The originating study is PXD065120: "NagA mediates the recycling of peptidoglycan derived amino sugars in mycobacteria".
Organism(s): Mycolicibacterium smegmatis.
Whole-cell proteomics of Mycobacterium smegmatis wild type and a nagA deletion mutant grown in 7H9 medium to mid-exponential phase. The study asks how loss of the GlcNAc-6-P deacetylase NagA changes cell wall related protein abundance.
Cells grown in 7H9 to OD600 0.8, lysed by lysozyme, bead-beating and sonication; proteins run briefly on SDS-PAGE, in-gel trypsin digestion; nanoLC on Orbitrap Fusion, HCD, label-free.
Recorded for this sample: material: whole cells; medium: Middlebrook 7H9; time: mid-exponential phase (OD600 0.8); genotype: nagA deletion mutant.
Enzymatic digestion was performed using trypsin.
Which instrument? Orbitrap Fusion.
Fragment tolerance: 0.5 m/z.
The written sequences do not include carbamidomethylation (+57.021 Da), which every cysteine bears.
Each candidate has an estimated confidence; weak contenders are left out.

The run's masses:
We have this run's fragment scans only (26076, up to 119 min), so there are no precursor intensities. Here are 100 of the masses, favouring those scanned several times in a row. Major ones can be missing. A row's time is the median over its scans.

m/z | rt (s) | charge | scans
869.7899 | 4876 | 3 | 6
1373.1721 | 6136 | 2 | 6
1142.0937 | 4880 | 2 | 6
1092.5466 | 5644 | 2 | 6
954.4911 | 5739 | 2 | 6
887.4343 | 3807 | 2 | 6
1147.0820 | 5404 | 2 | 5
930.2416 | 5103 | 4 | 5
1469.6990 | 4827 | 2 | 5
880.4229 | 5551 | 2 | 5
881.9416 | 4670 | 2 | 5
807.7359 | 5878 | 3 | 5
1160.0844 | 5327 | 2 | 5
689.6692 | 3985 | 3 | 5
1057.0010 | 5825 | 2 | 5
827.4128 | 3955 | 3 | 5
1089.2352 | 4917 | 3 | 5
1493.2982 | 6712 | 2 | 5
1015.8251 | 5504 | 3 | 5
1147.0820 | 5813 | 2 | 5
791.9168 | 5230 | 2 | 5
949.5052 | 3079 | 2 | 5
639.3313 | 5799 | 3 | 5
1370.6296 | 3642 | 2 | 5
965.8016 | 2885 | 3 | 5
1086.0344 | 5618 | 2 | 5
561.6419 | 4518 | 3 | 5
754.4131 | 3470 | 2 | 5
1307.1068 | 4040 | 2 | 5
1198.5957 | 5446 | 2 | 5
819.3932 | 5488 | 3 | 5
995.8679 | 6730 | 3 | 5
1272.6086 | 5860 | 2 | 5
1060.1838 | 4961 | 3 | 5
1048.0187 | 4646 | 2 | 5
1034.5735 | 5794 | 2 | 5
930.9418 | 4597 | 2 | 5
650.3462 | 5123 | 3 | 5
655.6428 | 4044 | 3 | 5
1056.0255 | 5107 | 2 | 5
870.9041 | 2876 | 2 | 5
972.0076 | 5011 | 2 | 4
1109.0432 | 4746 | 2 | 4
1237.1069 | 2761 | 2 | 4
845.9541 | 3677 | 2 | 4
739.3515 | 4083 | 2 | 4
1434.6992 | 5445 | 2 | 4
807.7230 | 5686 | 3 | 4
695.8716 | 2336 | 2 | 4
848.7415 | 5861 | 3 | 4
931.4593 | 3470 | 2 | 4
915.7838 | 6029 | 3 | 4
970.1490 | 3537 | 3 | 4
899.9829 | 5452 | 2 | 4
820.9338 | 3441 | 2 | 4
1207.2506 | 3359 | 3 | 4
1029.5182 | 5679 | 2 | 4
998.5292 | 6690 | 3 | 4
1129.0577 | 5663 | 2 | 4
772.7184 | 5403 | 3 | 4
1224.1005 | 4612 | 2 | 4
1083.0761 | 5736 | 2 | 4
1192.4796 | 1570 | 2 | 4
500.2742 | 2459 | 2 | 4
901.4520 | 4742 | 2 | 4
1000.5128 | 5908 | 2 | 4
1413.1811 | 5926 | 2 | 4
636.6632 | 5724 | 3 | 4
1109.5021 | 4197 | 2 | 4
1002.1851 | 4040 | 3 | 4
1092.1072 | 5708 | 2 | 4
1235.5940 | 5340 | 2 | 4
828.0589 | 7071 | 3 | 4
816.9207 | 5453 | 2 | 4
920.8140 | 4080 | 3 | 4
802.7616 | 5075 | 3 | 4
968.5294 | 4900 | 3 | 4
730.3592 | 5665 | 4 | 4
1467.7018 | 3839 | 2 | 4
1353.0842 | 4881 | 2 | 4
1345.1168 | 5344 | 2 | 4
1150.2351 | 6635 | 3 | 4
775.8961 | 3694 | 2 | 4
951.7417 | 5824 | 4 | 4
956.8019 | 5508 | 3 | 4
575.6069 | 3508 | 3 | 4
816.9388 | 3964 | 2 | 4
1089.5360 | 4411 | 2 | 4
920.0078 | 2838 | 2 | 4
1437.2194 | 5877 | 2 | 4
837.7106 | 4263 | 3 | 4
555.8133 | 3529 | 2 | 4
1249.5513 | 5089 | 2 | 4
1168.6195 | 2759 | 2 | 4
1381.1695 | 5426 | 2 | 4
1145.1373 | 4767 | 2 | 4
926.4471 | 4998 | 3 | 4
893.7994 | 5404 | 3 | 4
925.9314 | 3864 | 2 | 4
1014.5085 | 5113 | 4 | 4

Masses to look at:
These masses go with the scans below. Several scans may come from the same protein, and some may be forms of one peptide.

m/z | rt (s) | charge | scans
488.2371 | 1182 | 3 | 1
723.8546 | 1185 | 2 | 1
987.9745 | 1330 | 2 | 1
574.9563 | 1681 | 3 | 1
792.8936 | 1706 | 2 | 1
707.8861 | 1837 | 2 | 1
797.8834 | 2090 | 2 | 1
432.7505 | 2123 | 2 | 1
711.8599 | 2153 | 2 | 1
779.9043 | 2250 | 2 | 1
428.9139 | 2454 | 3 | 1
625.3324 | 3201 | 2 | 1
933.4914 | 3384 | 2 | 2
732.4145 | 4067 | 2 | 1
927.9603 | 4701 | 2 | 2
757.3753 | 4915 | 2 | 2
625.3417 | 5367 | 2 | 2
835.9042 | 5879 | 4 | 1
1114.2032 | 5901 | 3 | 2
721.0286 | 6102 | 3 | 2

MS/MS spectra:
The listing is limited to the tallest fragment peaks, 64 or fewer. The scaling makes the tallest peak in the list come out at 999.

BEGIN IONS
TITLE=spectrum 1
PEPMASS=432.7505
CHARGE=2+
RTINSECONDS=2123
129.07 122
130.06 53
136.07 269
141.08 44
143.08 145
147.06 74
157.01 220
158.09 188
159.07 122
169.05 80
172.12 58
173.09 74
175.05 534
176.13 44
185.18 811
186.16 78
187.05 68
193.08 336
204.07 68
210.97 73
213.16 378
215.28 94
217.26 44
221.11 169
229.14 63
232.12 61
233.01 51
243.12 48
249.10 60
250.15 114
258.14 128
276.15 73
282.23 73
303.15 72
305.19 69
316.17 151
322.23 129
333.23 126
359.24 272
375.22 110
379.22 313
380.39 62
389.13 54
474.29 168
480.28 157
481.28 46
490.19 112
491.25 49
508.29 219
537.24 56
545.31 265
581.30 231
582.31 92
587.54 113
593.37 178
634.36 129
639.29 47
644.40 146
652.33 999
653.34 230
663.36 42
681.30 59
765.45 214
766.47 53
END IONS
Fragment assignments:
175.05  y_1 +R
232.12  y_2 +G
333.23  y_3 +T
480.28  y_4 +F
581.30  y_5 +T
652.33  y_6 +A
765.45  y_7 +L
213.16  b_2 +VL
157.01  y_1-H2O
316.17  y_3-NH3
634.36  y_6-H2O
185.18  a_2
481.28  y_4 13C
582.31  y_5 13C
653.34  y_6 13C
766.47  y_7 13C
Peptide matches:
  VLATFTGR, probability 99%
Source protein: Isoleucine--tRNA ligase (ileS, A0QX46)

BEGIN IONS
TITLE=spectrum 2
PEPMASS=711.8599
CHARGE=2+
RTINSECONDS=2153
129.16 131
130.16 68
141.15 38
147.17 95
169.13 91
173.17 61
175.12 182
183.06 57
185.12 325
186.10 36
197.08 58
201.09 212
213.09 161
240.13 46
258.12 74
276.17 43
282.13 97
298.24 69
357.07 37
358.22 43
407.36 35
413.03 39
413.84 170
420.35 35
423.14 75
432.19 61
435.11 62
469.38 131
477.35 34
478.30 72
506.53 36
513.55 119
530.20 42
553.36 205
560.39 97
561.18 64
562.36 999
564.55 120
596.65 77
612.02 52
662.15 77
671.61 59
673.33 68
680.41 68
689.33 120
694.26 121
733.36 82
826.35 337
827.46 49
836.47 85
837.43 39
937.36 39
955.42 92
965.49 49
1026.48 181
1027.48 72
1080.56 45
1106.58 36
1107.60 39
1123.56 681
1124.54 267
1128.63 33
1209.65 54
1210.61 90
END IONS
Fragment assignments:
175.12  y_1 +R
432.19  y_3 +WA
560.39  y_4 +Q
689.33  y_5 +E
826.35  y_6 +H
413.84  y_6++
955.42  y_7 +E
478.30  y_7++
1026.48  y_8 +A
1123.56  y_9 +P
562.36  y_9++
201.09  b_2 +IS
937.36  y_7-H2O
469.38  y_7-H2O++
1106.58  y_9-NH3
553.36  y_9-H2O++
183.06  b_2-H2O
282.13  b_3-H2O
173.17  a_2
827.46  y_6 13C
1027.48  y_8 13C
1124.54  y_9 13C
Peptide matches:
  ISVPAEHEQWAR, probability 99%
Source protein: Isoleucine--tRNA ligase (ileS, A0QX46)

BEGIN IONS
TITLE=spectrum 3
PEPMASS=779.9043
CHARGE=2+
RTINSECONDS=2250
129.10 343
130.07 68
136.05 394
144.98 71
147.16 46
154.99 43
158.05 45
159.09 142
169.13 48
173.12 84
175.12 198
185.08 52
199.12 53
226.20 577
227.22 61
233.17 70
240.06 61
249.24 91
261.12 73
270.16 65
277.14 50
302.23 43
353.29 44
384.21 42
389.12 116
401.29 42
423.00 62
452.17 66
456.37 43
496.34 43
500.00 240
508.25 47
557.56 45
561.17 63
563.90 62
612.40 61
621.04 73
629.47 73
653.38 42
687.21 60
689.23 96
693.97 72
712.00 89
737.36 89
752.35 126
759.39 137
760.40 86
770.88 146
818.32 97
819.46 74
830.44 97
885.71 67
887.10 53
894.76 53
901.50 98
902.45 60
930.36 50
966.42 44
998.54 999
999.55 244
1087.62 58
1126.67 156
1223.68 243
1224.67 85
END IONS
Fragment assignments:
175.12  y_1 +R
401.29  y_3 +PE
759.39  y_6 +PNF
830.44  y_7 +A
901.50  y_8 +A
998.54  y_9 +P
500.00  y_9++
1126.67  y_10 +K
563.90  y_10++
1223.68  y_11 +P
612.40  y_11++
693.97  y_12++ +Y
173.12  b_2 +TA
158.05  y_1-NH3
384.21  y_3-NH3
770.88  p-H2O++
136.05  Y immonium
760.40  y_6 13C
902.45  y_8 13C
999.55  y_9 13C
1224.67  y_11 13C
Peptide matches:
  TAYPKPAAPNFPER, probability 99%
Source protein: Isoleucine--tRNA ligase (ileS, A0QX46)

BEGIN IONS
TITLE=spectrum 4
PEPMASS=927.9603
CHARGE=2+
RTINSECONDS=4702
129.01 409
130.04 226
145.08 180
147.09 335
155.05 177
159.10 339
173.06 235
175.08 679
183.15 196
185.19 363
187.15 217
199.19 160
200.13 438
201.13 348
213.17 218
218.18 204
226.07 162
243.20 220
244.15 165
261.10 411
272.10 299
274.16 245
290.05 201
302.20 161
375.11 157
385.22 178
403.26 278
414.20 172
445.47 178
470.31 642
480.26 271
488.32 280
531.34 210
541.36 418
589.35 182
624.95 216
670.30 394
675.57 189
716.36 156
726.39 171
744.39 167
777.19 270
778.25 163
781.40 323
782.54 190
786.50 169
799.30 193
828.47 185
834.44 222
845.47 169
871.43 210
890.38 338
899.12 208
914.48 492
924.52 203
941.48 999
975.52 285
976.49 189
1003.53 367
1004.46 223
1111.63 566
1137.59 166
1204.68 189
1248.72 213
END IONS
Fragment assignments:
175.08  y_1 +R
531.34  y_4 +EVQ
941.48  y_8
1111.63  y_10 +GL
1248.72  y_11 +H
624.95  y_11++
675.57  y_12++ +T
744.39  b_6
914.48  b_8 +GL
385.22  y_3-NH3
924.52  y_8-NH3
187.15  b_2-H2O
488.32  b_4-H2O
589.35  b_5-H2O
726.39  b_6-H2O
716.36  a_6
159.10  W immonium
Peptide matches:
  FGWDTHGLPAELEVQR, probability 99%
Source protein: Isoleucine--tRNA ligase (ileS, A0QX46)

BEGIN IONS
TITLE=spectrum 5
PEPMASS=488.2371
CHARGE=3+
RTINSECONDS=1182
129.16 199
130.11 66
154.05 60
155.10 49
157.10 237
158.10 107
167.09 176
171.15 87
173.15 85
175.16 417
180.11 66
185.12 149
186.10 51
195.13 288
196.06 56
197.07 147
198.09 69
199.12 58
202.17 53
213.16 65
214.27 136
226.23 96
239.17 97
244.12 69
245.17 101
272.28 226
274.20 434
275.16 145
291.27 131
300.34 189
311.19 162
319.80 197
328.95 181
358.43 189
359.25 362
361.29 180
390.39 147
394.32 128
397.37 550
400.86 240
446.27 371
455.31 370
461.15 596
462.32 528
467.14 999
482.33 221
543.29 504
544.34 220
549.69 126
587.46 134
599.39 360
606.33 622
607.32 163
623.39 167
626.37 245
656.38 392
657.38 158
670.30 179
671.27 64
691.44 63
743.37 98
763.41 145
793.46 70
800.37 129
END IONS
Fragment assignments:
175.16  y_1 +R
361.29  y_3 +VS
599.39  y_5 +HT
300.34  y_5++
656.38  y_6 +G
328.95  y_6++
793.46  y_7 +H
397.37  y_7++
311.19  b_3 +RPG
670.30  b_6 +M[+15.9949]PD
157.10  y_1-H2O
244.12  y_2-H2O
245.17  y_2-NH3
129.16  a_1
226.23  a_2
482.33  p-H2O+++
657.38  y_6 13C
671.27  b_6 13C
Peptide matches:
  RPGM[+15.9949]PDHGHTVSR, probability 99%
Source protein: Geranylgeranyl reductase (MSMEI_0998, I7G7T9)

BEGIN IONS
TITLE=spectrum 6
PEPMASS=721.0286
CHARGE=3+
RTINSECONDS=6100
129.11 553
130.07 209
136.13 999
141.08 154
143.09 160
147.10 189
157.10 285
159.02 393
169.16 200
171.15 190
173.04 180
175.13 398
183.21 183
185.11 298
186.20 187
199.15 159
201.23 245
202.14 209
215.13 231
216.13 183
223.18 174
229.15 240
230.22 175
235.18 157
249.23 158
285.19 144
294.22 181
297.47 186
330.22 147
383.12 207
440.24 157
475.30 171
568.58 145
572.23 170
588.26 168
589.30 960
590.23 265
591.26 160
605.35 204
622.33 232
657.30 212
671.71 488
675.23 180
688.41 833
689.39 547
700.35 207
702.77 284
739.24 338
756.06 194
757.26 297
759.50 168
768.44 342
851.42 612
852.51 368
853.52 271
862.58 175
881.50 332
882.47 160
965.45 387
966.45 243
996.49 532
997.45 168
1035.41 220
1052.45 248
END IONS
Fragment assignments:
175.13  y_1 +R
475.30  y_3 +NW
589.30  y_4 +N
688.41  y_5 +V
851.42  y_6 +Y
965.45  y_7 +N
1052.45  y_8 +S
605.35  b_5
768.44  b_6 +Y
881.50  b_7 +L
996.49  b_8 +D
157.10  y_1-H2O
572.23  y_4-NH3
440.24  b_4-H2O
136.13  Y immonium
159.02  W immonium
590.23  y_4 13C
882.47  b_7 13C
997.45  b_8 13C
Peptide matches:
  KTVEFYLDLSNYVNNWR, probability 99%
Source protein: Luciferase-like domain-containing protein (MSMEG_1513, A0QSK7)

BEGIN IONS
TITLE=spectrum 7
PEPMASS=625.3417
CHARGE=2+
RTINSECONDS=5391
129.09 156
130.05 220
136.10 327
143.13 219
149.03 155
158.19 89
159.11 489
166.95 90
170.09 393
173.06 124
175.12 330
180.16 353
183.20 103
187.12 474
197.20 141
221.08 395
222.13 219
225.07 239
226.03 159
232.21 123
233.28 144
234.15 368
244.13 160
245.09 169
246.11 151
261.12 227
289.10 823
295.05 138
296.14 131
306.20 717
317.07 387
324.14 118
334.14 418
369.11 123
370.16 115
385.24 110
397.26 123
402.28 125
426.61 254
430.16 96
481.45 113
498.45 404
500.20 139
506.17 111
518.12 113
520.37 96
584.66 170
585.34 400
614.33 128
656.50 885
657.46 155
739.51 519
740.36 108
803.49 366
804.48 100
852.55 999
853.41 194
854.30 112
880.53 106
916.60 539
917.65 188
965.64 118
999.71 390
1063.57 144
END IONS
Fragment assignments:
175.12  y_1 +R
498.45  y_4 +PIL
585.34  y_5 +S
656.50  y_6 +A
803.49  y_7 +M[+15.9949]
402.28  y_7++
916.60  y_8 +L
1063.57  y_9 +F
334.14  b_2 +WF
306.20  a_2
657.46  y_6 13C
804.48  y_7 13C
917.65  y_8 13C
Peptide matches:
  WFLM[+15.9949]ASPILR, probability 99%
Source protein: Isoleucine--tRNA ligase (ileS, A0QX46)

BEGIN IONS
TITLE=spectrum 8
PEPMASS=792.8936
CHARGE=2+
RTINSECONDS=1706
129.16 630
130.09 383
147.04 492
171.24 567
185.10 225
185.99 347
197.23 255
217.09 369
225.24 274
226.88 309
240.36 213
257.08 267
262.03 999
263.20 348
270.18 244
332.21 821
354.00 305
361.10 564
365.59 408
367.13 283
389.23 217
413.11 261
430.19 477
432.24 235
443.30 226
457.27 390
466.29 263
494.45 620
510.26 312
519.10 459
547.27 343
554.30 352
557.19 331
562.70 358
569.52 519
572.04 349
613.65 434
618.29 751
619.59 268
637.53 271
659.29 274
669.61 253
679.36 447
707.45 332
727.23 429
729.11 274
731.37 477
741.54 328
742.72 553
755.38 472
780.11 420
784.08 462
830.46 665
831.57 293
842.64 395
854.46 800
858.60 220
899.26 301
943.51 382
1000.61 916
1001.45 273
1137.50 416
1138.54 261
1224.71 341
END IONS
Fragment assignments:
147.04  y_1 +K
332.21  y_3 +GQ
618.29  y_6 +GND
731.37  y_7 +L
830.46  y_8 +V
943.51  y_9 +I
1000.61  y_10 +G
1137.50  y_11 +H
569.52  y_11++
1224.71  y_12 +S
262.03  b_2 +TC
361.10  b_3 +V
755.38  b_7
854.46  b_8 +V
129.16  y_1-H2O
257.08  y_2-H2O
430.19  b_4-H2O
784.08  p-H2O++
831.57  y_8 13C
1001.45  y_10 13C
Peptide matches:
  TCVSHGIVLGNDGQK, probability 99%
Source protein: Isoleucine--tRNA ligase (ileS, A0QX46)

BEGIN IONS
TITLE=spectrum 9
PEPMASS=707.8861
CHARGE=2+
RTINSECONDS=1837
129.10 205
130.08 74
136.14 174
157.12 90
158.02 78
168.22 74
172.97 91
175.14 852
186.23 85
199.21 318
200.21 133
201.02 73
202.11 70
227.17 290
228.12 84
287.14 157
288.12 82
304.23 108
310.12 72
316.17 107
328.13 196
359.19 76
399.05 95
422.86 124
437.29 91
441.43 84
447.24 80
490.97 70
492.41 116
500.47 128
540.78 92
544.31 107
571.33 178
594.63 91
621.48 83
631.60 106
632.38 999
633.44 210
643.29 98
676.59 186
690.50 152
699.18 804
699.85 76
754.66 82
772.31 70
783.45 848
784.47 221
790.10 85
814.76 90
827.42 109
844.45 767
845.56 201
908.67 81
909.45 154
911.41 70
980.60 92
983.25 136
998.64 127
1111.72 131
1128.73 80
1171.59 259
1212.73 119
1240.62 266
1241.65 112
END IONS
Fragment assignments:
175.14  y_1 +R
304.23  y_2 +E
632.38  y_6
844.45  y_8 +PD
422.86  y_8++
544.31  y_10++ +SR
227.17  b_2 +LL
328.13  b_3 +T
571.33  b_5 +SR
783.45  b_7 +PD
911.41  b_9 +GA
998.64  b_10 +S
1111.72  b_11 +L
1240.62  b_12 +E
157.12  y_1-H2O
287.14  y_2-NH3
827.42  y_8-NH3
1171.59  y_11-NH3
310.12  b_3-H2O
447.24  b_9-H2O++
980.60  b_10-H2O
199.21  a_2
699.18  p-H2O++
699.85  p-NH3++
633.44  y_6 13C
784.47  b_7 13C
845.56  y_8 13C
1241.65  b_12 13C
Peptide matches:
  LLTSRPDGASLER, probability 99%
Source protein: Mosc domain protein (MSMEG_0146, A0QNS4)

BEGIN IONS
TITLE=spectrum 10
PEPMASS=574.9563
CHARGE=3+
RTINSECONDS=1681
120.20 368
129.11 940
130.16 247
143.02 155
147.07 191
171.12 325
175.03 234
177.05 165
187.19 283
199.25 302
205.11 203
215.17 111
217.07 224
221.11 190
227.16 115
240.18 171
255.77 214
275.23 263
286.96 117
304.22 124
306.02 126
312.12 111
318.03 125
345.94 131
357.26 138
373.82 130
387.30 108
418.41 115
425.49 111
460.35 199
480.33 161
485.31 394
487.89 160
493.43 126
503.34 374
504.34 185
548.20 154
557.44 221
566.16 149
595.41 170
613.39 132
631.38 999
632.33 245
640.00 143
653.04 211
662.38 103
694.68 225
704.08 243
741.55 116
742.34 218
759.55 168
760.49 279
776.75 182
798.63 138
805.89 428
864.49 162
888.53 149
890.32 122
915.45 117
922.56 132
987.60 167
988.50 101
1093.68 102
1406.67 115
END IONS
Fragment assignments:
147.07  y_1 +K
503.34  y_5
631.38  y_6 +K
760.49  y_7 +E
487.89  y_9++ +DV
741.55  y_14++
662.38  b_6
864.49  b_8 +SD
129.11  y_1-H2O
485.31  y_5-H2O
613.39  y_6-H2O
742.34  y_7-H2O
120.20  F immonium
632.33  y_6 13C
Peptide matches:
  KLGFTDSDVEKPGSDK, probability 99%
Source protein: Luciferase-like domain-containing protein (MSMEG_1513, A0QSK7)

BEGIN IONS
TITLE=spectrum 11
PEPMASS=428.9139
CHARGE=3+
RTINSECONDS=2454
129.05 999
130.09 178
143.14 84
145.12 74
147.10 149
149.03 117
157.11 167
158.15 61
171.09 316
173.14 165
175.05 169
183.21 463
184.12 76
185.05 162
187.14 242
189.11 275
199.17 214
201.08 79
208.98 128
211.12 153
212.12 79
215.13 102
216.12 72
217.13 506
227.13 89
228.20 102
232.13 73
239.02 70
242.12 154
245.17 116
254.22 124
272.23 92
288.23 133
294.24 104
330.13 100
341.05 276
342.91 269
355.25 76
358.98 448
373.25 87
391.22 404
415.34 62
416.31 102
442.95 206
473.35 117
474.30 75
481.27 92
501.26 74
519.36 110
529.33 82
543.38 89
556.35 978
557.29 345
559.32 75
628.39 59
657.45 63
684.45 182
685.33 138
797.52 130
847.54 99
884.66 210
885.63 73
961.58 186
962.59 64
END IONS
Fragment assignments:
175.05  y_1 +R
232.13  y_2 +G
173.14  y_3++ +L
556.35  y_5 +PN
684.45  y_6 +K
342.91  y_6++
797.52  y_7 +L
884.66  y_8 +S
442.95  y_8++
217.13  b_2 +TD
288.23  b_3 +A
157.11  y_1-H2O
215.13  y_2-NH3
199.17  b_2-H2O
189.11  a_2
373.25  a_4
557.29  y_5 13C
885.63  y_8 13C
Peptide matches:
  TDALSLKPNLGR, probability 99%
Source protein: Luciferase-like domain-containing protein (MSMEG_1513, A0QSK7)

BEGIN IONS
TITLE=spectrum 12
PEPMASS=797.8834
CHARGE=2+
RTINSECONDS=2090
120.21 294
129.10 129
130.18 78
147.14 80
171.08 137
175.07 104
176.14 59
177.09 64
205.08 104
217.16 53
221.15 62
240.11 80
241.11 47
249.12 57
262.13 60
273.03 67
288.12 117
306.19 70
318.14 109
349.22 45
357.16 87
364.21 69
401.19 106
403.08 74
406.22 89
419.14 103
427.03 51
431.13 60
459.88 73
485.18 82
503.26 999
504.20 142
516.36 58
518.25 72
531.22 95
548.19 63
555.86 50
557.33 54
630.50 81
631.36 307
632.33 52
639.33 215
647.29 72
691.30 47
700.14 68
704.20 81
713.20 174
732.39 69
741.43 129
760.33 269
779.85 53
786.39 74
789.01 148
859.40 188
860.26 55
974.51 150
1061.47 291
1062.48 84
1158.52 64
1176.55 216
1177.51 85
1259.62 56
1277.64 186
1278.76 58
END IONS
Compared with scan 10, the neutral mass is about 128.09 Da lighter. Shared peaks include that scan's y_1, y_5, y_6, y_7 and y_14++.
Fragment assignments:
147.14  y_1 +K
262.13  y_2 +D
349.22  y_3 +S
406.22  y_4 +G
503.26  y_5 +P
631.36  y_6 +K
760.33  y_7 +E
859.40  y_8 +V
974.51  y_9 +D
1061.47  y_10 +S
531.22  y_10++
1176.55  y_11 +D
1277.64  y_12 +T
639.33  y_12++
741.43  y_14++ +GF
171.08  b_2 +LG
318.14  b_3 +F
419.14  b_4 +T
129.10  y_1-H2O
485.18  y_5-H2O
1158.52  y_11-H2O
1259.62  y_12-H2O
630.50  y_12-H2O++
732.39  y_14-H2O++
401.19  b_4-H2O
516.36  b_5-H2O
789.01  p-H2O++
120.21  F immonium
504.20  y_5 13C
632.33  y_6 13C
860.26  y_8 13C
1062.48  y_10 13C
1177.51  y_11 13C
1278.76  y_12 13C
Peptide matches:
  LGFTDSDVEKPGSDK, probability 99%
Source protein: Luciferase-like domain-containing protein (MSMEG_1513, A0QSK7)

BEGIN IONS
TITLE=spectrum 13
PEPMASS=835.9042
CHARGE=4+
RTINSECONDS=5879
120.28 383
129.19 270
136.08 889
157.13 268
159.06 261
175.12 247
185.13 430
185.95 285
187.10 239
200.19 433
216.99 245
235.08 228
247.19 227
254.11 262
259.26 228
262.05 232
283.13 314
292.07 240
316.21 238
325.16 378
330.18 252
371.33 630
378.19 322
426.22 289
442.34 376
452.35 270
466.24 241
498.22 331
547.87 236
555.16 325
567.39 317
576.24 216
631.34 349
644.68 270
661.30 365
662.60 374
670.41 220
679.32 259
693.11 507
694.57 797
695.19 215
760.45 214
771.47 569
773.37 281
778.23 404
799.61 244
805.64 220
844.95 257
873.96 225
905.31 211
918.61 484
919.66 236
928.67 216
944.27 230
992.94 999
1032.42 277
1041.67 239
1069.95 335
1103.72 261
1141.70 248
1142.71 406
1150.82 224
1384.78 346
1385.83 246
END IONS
Fragment assignments:
466.24  y_4
567.39  y_5 +T
1150.82  y_10
644.68  y_11++ +H
1384.78  y_12 +P
693.11  y_12++
944.27  y_17++
992.94  y_18++ +P
694.57  y_19+++ +P
1069.95  y_20++ +G
679.32  b_6
129.19  y_1-H2O
498.22  b_5-H2O
661.30  b_6-H2O
760.45  b_7-H2O
159.06  a_2
778.23  b_7 or y_14++
120.28  F immonium
136.08  Y immonium
1385.83  y_12 13C
Peptide matches:
  EGAEEYVFYDGPPFANGLPHYGHLLTGYVK, probability 98%
Source protein: Isoleucine--tRNA ligase (ileS, A0QX46)

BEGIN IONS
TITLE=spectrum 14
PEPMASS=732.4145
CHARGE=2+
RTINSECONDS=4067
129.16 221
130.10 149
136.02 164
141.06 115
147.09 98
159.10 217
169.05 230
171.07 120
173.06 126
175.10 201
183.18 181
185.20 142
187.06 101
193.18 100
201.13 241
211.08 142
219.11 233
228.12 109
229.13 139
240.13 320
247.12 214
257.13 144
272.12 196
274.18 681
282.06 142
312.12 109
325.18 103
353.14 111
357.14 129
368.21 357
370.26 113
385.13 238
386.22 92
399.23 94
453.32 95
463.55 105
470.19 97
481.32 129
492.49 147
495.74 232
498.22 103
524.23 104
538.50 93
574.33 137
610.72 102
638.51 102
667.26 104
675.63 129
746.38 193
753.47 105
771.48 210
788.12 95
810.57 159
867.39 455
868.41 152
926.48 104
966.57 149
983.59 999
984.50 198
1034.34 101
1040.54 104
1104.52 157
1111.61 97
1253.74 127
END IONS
Fragment assignments:
175.10  y_1 +R
274.18  y_2 +V
771.48  y_7
983.59  y_9 +PD
492.49  y_9++
1111.61  y_10 +Q
1253.74  y_12 +AA
211.08  b_2 +IP
282.06  b_3 +A
353.14  b_4 +A
481.32  b_5 +Q
257.13  y_2-NH3
753.47  y_7-H2O
966.57  y_9-NH3
193.18  b_2-H2O
183.18  a_2
325.18  a_4
453.32  a_5
984.50  y_9 13C
Peptide matches:
  IPAAQPDVAVLDVR, probability 99%
Source protein: Two component transcriptional regulatory protein devr (MSMEG_5244, A0R2V2)

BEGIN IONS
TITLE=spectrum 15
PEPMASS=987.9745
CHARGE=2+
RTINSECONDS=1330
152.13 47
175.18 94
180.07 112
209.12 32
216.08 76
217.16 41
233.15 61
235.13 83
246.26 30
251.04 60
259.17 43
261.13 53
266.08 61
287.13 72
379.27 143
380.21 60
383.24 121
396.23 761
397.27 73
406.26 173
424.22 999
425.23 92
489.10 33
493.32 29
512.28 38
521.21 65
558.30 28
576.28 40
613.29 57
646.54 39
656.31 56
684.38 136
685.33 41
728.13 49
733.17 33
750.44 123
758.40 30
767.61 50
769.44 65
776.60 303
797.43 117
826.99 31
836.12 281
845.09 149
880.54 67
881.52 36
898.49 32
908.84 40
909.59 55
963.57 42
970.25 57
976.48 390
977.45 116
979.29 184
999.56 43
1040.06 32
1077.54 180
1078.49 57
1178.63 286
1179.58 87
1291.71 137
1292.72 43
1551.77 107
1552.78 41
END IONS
Fragment assignments:
175.18  y_1 +R
246.26  y_2 +A
383.24  y_3 +H
512.28  y_4 +E
613.29  y_5 +T
750.44  y_6 +H
976.48  y_8 +PE
1077.54  y_9 +T
1178.63  y_10 +T
1291.71  y_11 +L
646.54  y_11++
728.13  y_12++ +Y
1551.77  y_13 +P
776.60  y_13++
845.09  y_14++ +H
216.08  b_3 +SAG
287.13  b_4 +A
424.22  b_5 +H
521.21  b_6 +P
684.38  b_7 +Y
797.43  b_8 +L
898.49  b_9 +T
999.56  b_10 +T
836.12  y_14-H2O++
406.26  b_5-H2O
259.17  a_4
396.23  a_5
493.32  a_6
656.31  a_7
769.44  a_8
979.29  p-H2O++
425.23  b_5 13C
685.33  b_7 13C
977.45  y_8 13C
1179.58  y_10 13C
1292.72  y_11 13C
1552.78  y_13 13C
Peptide matches:
  SAGAHPYLTTPEHTEHAR, probability 99%
Source protein: Luciferase-like domain-containing protein (MSMEG_1513, A0QSK7)

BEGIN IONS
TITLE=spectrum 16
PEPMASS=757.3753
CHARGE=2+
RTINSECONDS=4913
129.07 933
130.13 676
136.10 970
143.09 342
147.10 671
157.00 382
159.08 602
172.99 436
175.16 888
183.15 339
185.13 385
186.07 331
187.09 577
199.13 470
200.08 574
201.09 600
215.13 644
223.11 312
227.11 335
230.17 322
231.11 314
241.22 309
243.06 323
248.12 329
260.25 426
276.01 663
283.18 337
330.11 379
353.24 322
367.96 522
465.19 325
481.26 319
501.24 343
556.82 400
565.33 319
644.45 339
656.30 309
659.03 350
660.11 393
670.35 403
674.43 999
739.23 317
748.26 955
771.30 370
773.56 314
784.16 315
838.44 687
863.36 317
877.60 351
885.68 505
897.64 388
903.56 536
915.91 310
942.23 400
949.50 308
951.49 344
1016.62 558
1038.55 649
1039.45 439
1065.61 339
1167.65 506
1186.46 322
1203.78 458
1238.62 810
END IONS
Fragment assignments:
175.16  y_1 +R
838.44  y_6
951.49  y_7 +L
1038.55  y_8 +S
1167.65  y_9 +E
1238.62  y_10 +A
276.01  b_2 +QF
248.12  a_2
748.26  p-H2O++
136.10  Y immonium
159.08  W immonium
1039.45  y_8 13C
Peptide matches:
  QFAESLTNWYVR, probability 99%
Source protein: Isoleucine--tRNA ligase (ileS, A0QX46)

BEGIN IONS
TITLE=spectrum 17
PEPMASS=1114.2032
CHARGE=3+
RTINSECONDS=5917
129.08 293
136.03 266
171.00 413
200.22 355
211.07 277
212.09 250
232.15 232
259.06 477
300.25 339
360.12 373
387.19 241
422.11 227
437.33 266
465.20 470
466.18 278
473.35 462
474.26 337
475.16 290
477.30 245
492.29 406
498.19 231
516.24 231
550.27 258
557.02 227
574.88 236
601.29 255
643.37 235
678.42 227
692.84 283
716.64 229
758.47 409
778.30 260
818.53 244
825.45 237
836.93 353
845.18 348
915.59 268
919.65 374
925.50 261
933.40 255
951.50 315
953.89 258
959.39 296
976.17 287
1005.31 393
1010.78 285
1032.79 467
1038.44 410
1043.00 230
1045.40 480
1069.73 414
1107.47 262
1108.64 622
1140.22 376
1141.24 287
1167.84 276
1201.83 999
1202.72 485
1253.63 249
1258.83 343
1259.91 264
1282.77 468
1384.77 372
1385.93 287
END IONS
Same neutral mass as scan 13, in a different charge state. Recurring here: scan 13's y_12, y_12++ and y_20++.
Fragment assignments:
1384.77  y_12
692.84  y_12++
557.02  y_15+++ +NGL
1069.73  y_20++
387.19  b_4
516.24  b_5 +E
778.30  b_7 +YV
836.93  b_15++
959.39  b_26+++
1032.79  b_28+++ +GY
129.08  y_1-H2O
550.27  y_5-NH3
498.19  b_5-H2O
925.50  b_8 or b_25+++
136.03  Y immonium
1385.93  y_12 13C
Peptide matches:
  EGAEEYVFYDGPPFANGLPHYGHLLTGYVK, probability 60%
  other, probability 40%
Source protein: Isoleucine--tRNA ligase (ileS, A0QX46), if the peptide is right

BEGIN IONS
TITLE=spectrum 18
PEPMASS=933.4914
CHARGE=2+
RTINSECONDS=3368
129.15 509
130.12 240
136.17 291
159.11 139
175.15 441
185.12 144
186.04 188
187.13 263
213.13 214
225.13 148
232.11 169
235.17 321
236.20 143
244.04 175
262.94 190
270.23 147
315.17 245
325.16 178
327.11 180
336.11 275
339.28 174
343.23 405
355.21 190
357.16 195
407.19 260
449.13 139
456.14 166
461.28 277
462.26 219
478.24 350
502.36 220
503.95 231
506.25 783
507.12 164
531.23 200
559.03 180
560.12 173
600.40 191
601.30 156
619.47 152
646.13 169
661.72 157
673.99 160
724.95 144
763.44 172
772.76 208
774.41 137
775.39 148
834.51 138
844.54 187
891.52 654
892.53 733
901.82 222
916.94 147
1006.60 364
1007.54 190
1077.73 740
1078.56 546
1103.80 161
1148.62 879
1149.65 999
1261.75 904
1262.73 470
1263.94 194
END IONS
Fragment assignments:
175.15  y_1 +R
600.40  y_5
763.44  y_6 +Y
834.51  y_7 +A
891.52  y_8 +G
1006.60  y_9 +D
503.95  y_9++
1077.73  y_10 +A
1148.62  y_11 +A
1261.75  y_12 +I
506.25  b_5
235.17  a_2
407.19  a_4
478.24  a_5
136.17  Y immonium
507.12  b_5 13C
1007.54  y_9 13C
1078.56  y_10 13C
1262.73  y_12 13C
Peptide matches:
  VYGDAVIAADGAYSPIKR, probability 99%
Source protein: Geranylgeranyl reductase (MSMEI_0998, I7G7T9)

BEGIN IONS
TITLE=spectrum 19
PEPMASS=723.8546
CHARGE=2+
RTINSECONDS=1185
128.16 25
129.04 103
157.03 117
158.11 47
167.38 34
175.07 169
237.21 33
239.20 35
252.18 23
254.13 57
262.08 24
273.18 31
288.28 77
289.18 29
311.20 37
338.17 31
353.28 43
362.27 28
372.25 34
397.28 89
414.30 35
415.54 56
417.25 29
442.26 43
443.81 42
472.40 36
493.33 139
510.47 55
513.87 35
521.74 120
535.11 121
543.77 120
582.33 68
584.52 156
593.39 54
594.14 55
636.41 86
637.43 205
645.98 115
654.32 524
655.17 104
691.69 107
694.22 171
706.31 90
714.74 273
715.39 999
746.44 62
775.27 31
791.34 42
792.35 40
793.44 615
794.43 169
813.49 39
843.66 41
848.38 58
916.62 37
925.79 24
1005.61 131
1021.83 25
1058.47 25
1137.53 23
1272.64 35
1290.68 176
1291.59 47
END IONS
Compared with scan 5, the neutral mass is about 15.99 Da lighter. The peaks in common include that scan's b_3, y_1, y_7 and y_7++. Moved by the same mass: scan 5's b_6 to 654.32.
Fragment assignments:
175.07  y_1 +R
262.08  y_2 +S
793.44  y_7
397.28  y_7++
1005.61  y_9 +PD
1290.68  y_12 +PGM
645.98  y_12++
254.13  b_2 +RP
311.20  b_3 +G
442.26  b_4 +M
654.32  b_6 +PD
791.34  b_7 +H
848.38  b_8 +G
493.33  b_9++ +H
543.77  b_10++ +T
582.33  y_5-NH3
237.21  b_2-NH3
636.41  b_6-H2O
129.04  a_1
414.30  a_4
714.74  p-H2O++
655.17  b_6 13C
794.43  y_7 13C
1291.59  y_12 13C
Peptide matches:
  RPGMPDHGHTVSR, probability 99%
Source protein: Geranylgeranyl reductase (MSMEI_0998, I7G7T9)

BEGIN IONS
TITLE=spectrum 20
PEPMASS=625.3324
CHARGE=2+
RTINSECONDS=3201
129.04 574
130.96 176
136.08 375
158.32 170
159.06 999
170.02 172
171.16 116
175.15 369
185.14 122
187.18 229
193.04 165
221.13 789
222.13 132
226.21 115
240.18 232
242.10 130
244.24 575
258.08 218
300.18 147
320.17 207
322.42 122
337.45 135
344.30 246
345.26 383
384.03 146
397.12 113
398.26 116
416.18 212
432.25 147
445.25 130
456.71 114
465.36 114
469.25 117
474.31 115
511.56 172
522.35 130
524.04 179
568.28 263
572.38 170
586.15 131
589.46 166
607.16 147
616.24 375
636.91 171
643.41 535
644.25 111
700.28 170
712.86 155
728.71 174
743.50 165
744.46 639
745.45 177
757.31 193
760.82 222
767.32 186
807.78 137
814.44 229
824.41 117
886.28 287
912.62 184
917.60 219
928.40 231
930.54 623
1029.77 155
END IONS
Fragment assignments:
244.24  y_2 +PK
345.26  y_3 +T
572.38  y_6 +GAV
643.41  y_7 +A
322.42  y_7++
744.46  y_8 +T
930.54  y_9 +W
221.13  b_2 +YG
320.17  b_3 +V
129.04  y_1-H2O
226.21  y_2-H2O
193.04  a_2
616.24  p-H2O++
159.06  W immonium
644.25  y_7 13C
745.45  y_8 13C
Peptide matches:
  YGVWTAGAVTPK, probability 98%
Source protein: Luciferase-like domain-containing protein (MSMEG_1513, A0QSK7)

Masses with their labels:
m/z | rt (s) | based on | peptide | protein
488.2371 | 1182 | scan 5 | RPGM[+15.9949]PDHGHTVSR | Geranylgeranyl reductase (I7G7T9)
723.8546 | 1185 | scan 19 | RPGMPDHGHTVSR | Geranylgeranyl reductase (I7G7T9)
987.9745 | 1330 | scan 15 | SAGAHPYLTTPEHTEHAR | Luciferase-like domain-containing protein (A0QSK7)
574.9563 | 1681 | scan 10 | KLGFTDSDVEKPGSDK | Luciferase-like domain-containing protein (A0QSK7)
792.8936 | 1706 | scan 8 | TCVSHGIVLGNDGQK | ileS
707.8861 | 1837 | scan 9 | LLTSRPDGASLER | Mosc domain protein (A0QNS4)
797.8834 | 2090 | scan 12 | LGFTDSDVEKPGSDK | Luciferase-like domain-containing protein (A0QSK7)
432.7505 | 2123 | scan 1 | VLATFTGR | ileS
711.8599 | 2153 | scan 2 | ISVPAEHEQWAR | ileS
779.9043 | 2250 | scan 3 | TAYPKPAAPNFPER | ileS
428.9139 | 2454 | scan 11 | TDALSLKPNLGR | Luciferase-like domain-containing protein (A0QSK7)
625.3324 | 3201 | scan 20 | YGVWTAGAVTPK | Luciferase-like domain-containing protein (A0QSK7)
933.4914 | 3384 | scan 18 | VYGDAVIAADGAYSPIKR | Geranylgeranyl reductase (I7G7T9)
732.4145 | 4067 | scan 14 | IPAAQPDVAVLDVR | Two component transcriptional regulatory protein devr (A0R2V2)
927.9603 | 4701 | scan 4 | FGWDTHGLPAELEVQR | ileS
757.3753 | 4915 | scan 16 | QFAESLTNWYVR | ileS
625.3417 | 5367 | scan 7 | WFLM[+15.9949]ASPILR | ileS
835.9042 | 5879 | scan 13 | EGAEEYVFYDGPPFANGLPHYGHLLTGYVK | ileS
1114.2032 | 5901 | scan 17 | EGAEEYVFYDGPPFANGLPHYGHLLTGYVK (uncertain) | ileS, if the peptide is right
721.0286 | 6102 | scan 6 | KTVEFYLDLSNYVNNWR | Luciferase-like domain-containing protein (A0QSK7)

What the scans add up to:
- Scans 1, 2, 3, 4, 7, 8, 13 and 16: 8 peptides of Isoleucine--tRNA ligase (ileS, A0QX46). These scans cover residues 2-15, 37-66, 84-99, 281-288, 604-618, 643-652, 732-743 and 992-1003 of its 1040 residues. Scan 17 may belong here too.
- Scans 5, 18 and 19: 2 peptides of Geranylgeranyl reductase (MSMEI_0998, I7G7T9). These scans cover residues 89-101 and 147-164 of its 395 residues.
- Scans 6, 10, 11, 12, 15 and 20: 6 peptides of Luciferase-like domain-containing protein (MSMEG_1513, A0QSK7). These scans cover residues 2-25, 149-166 and 196-228 of its 283 residues.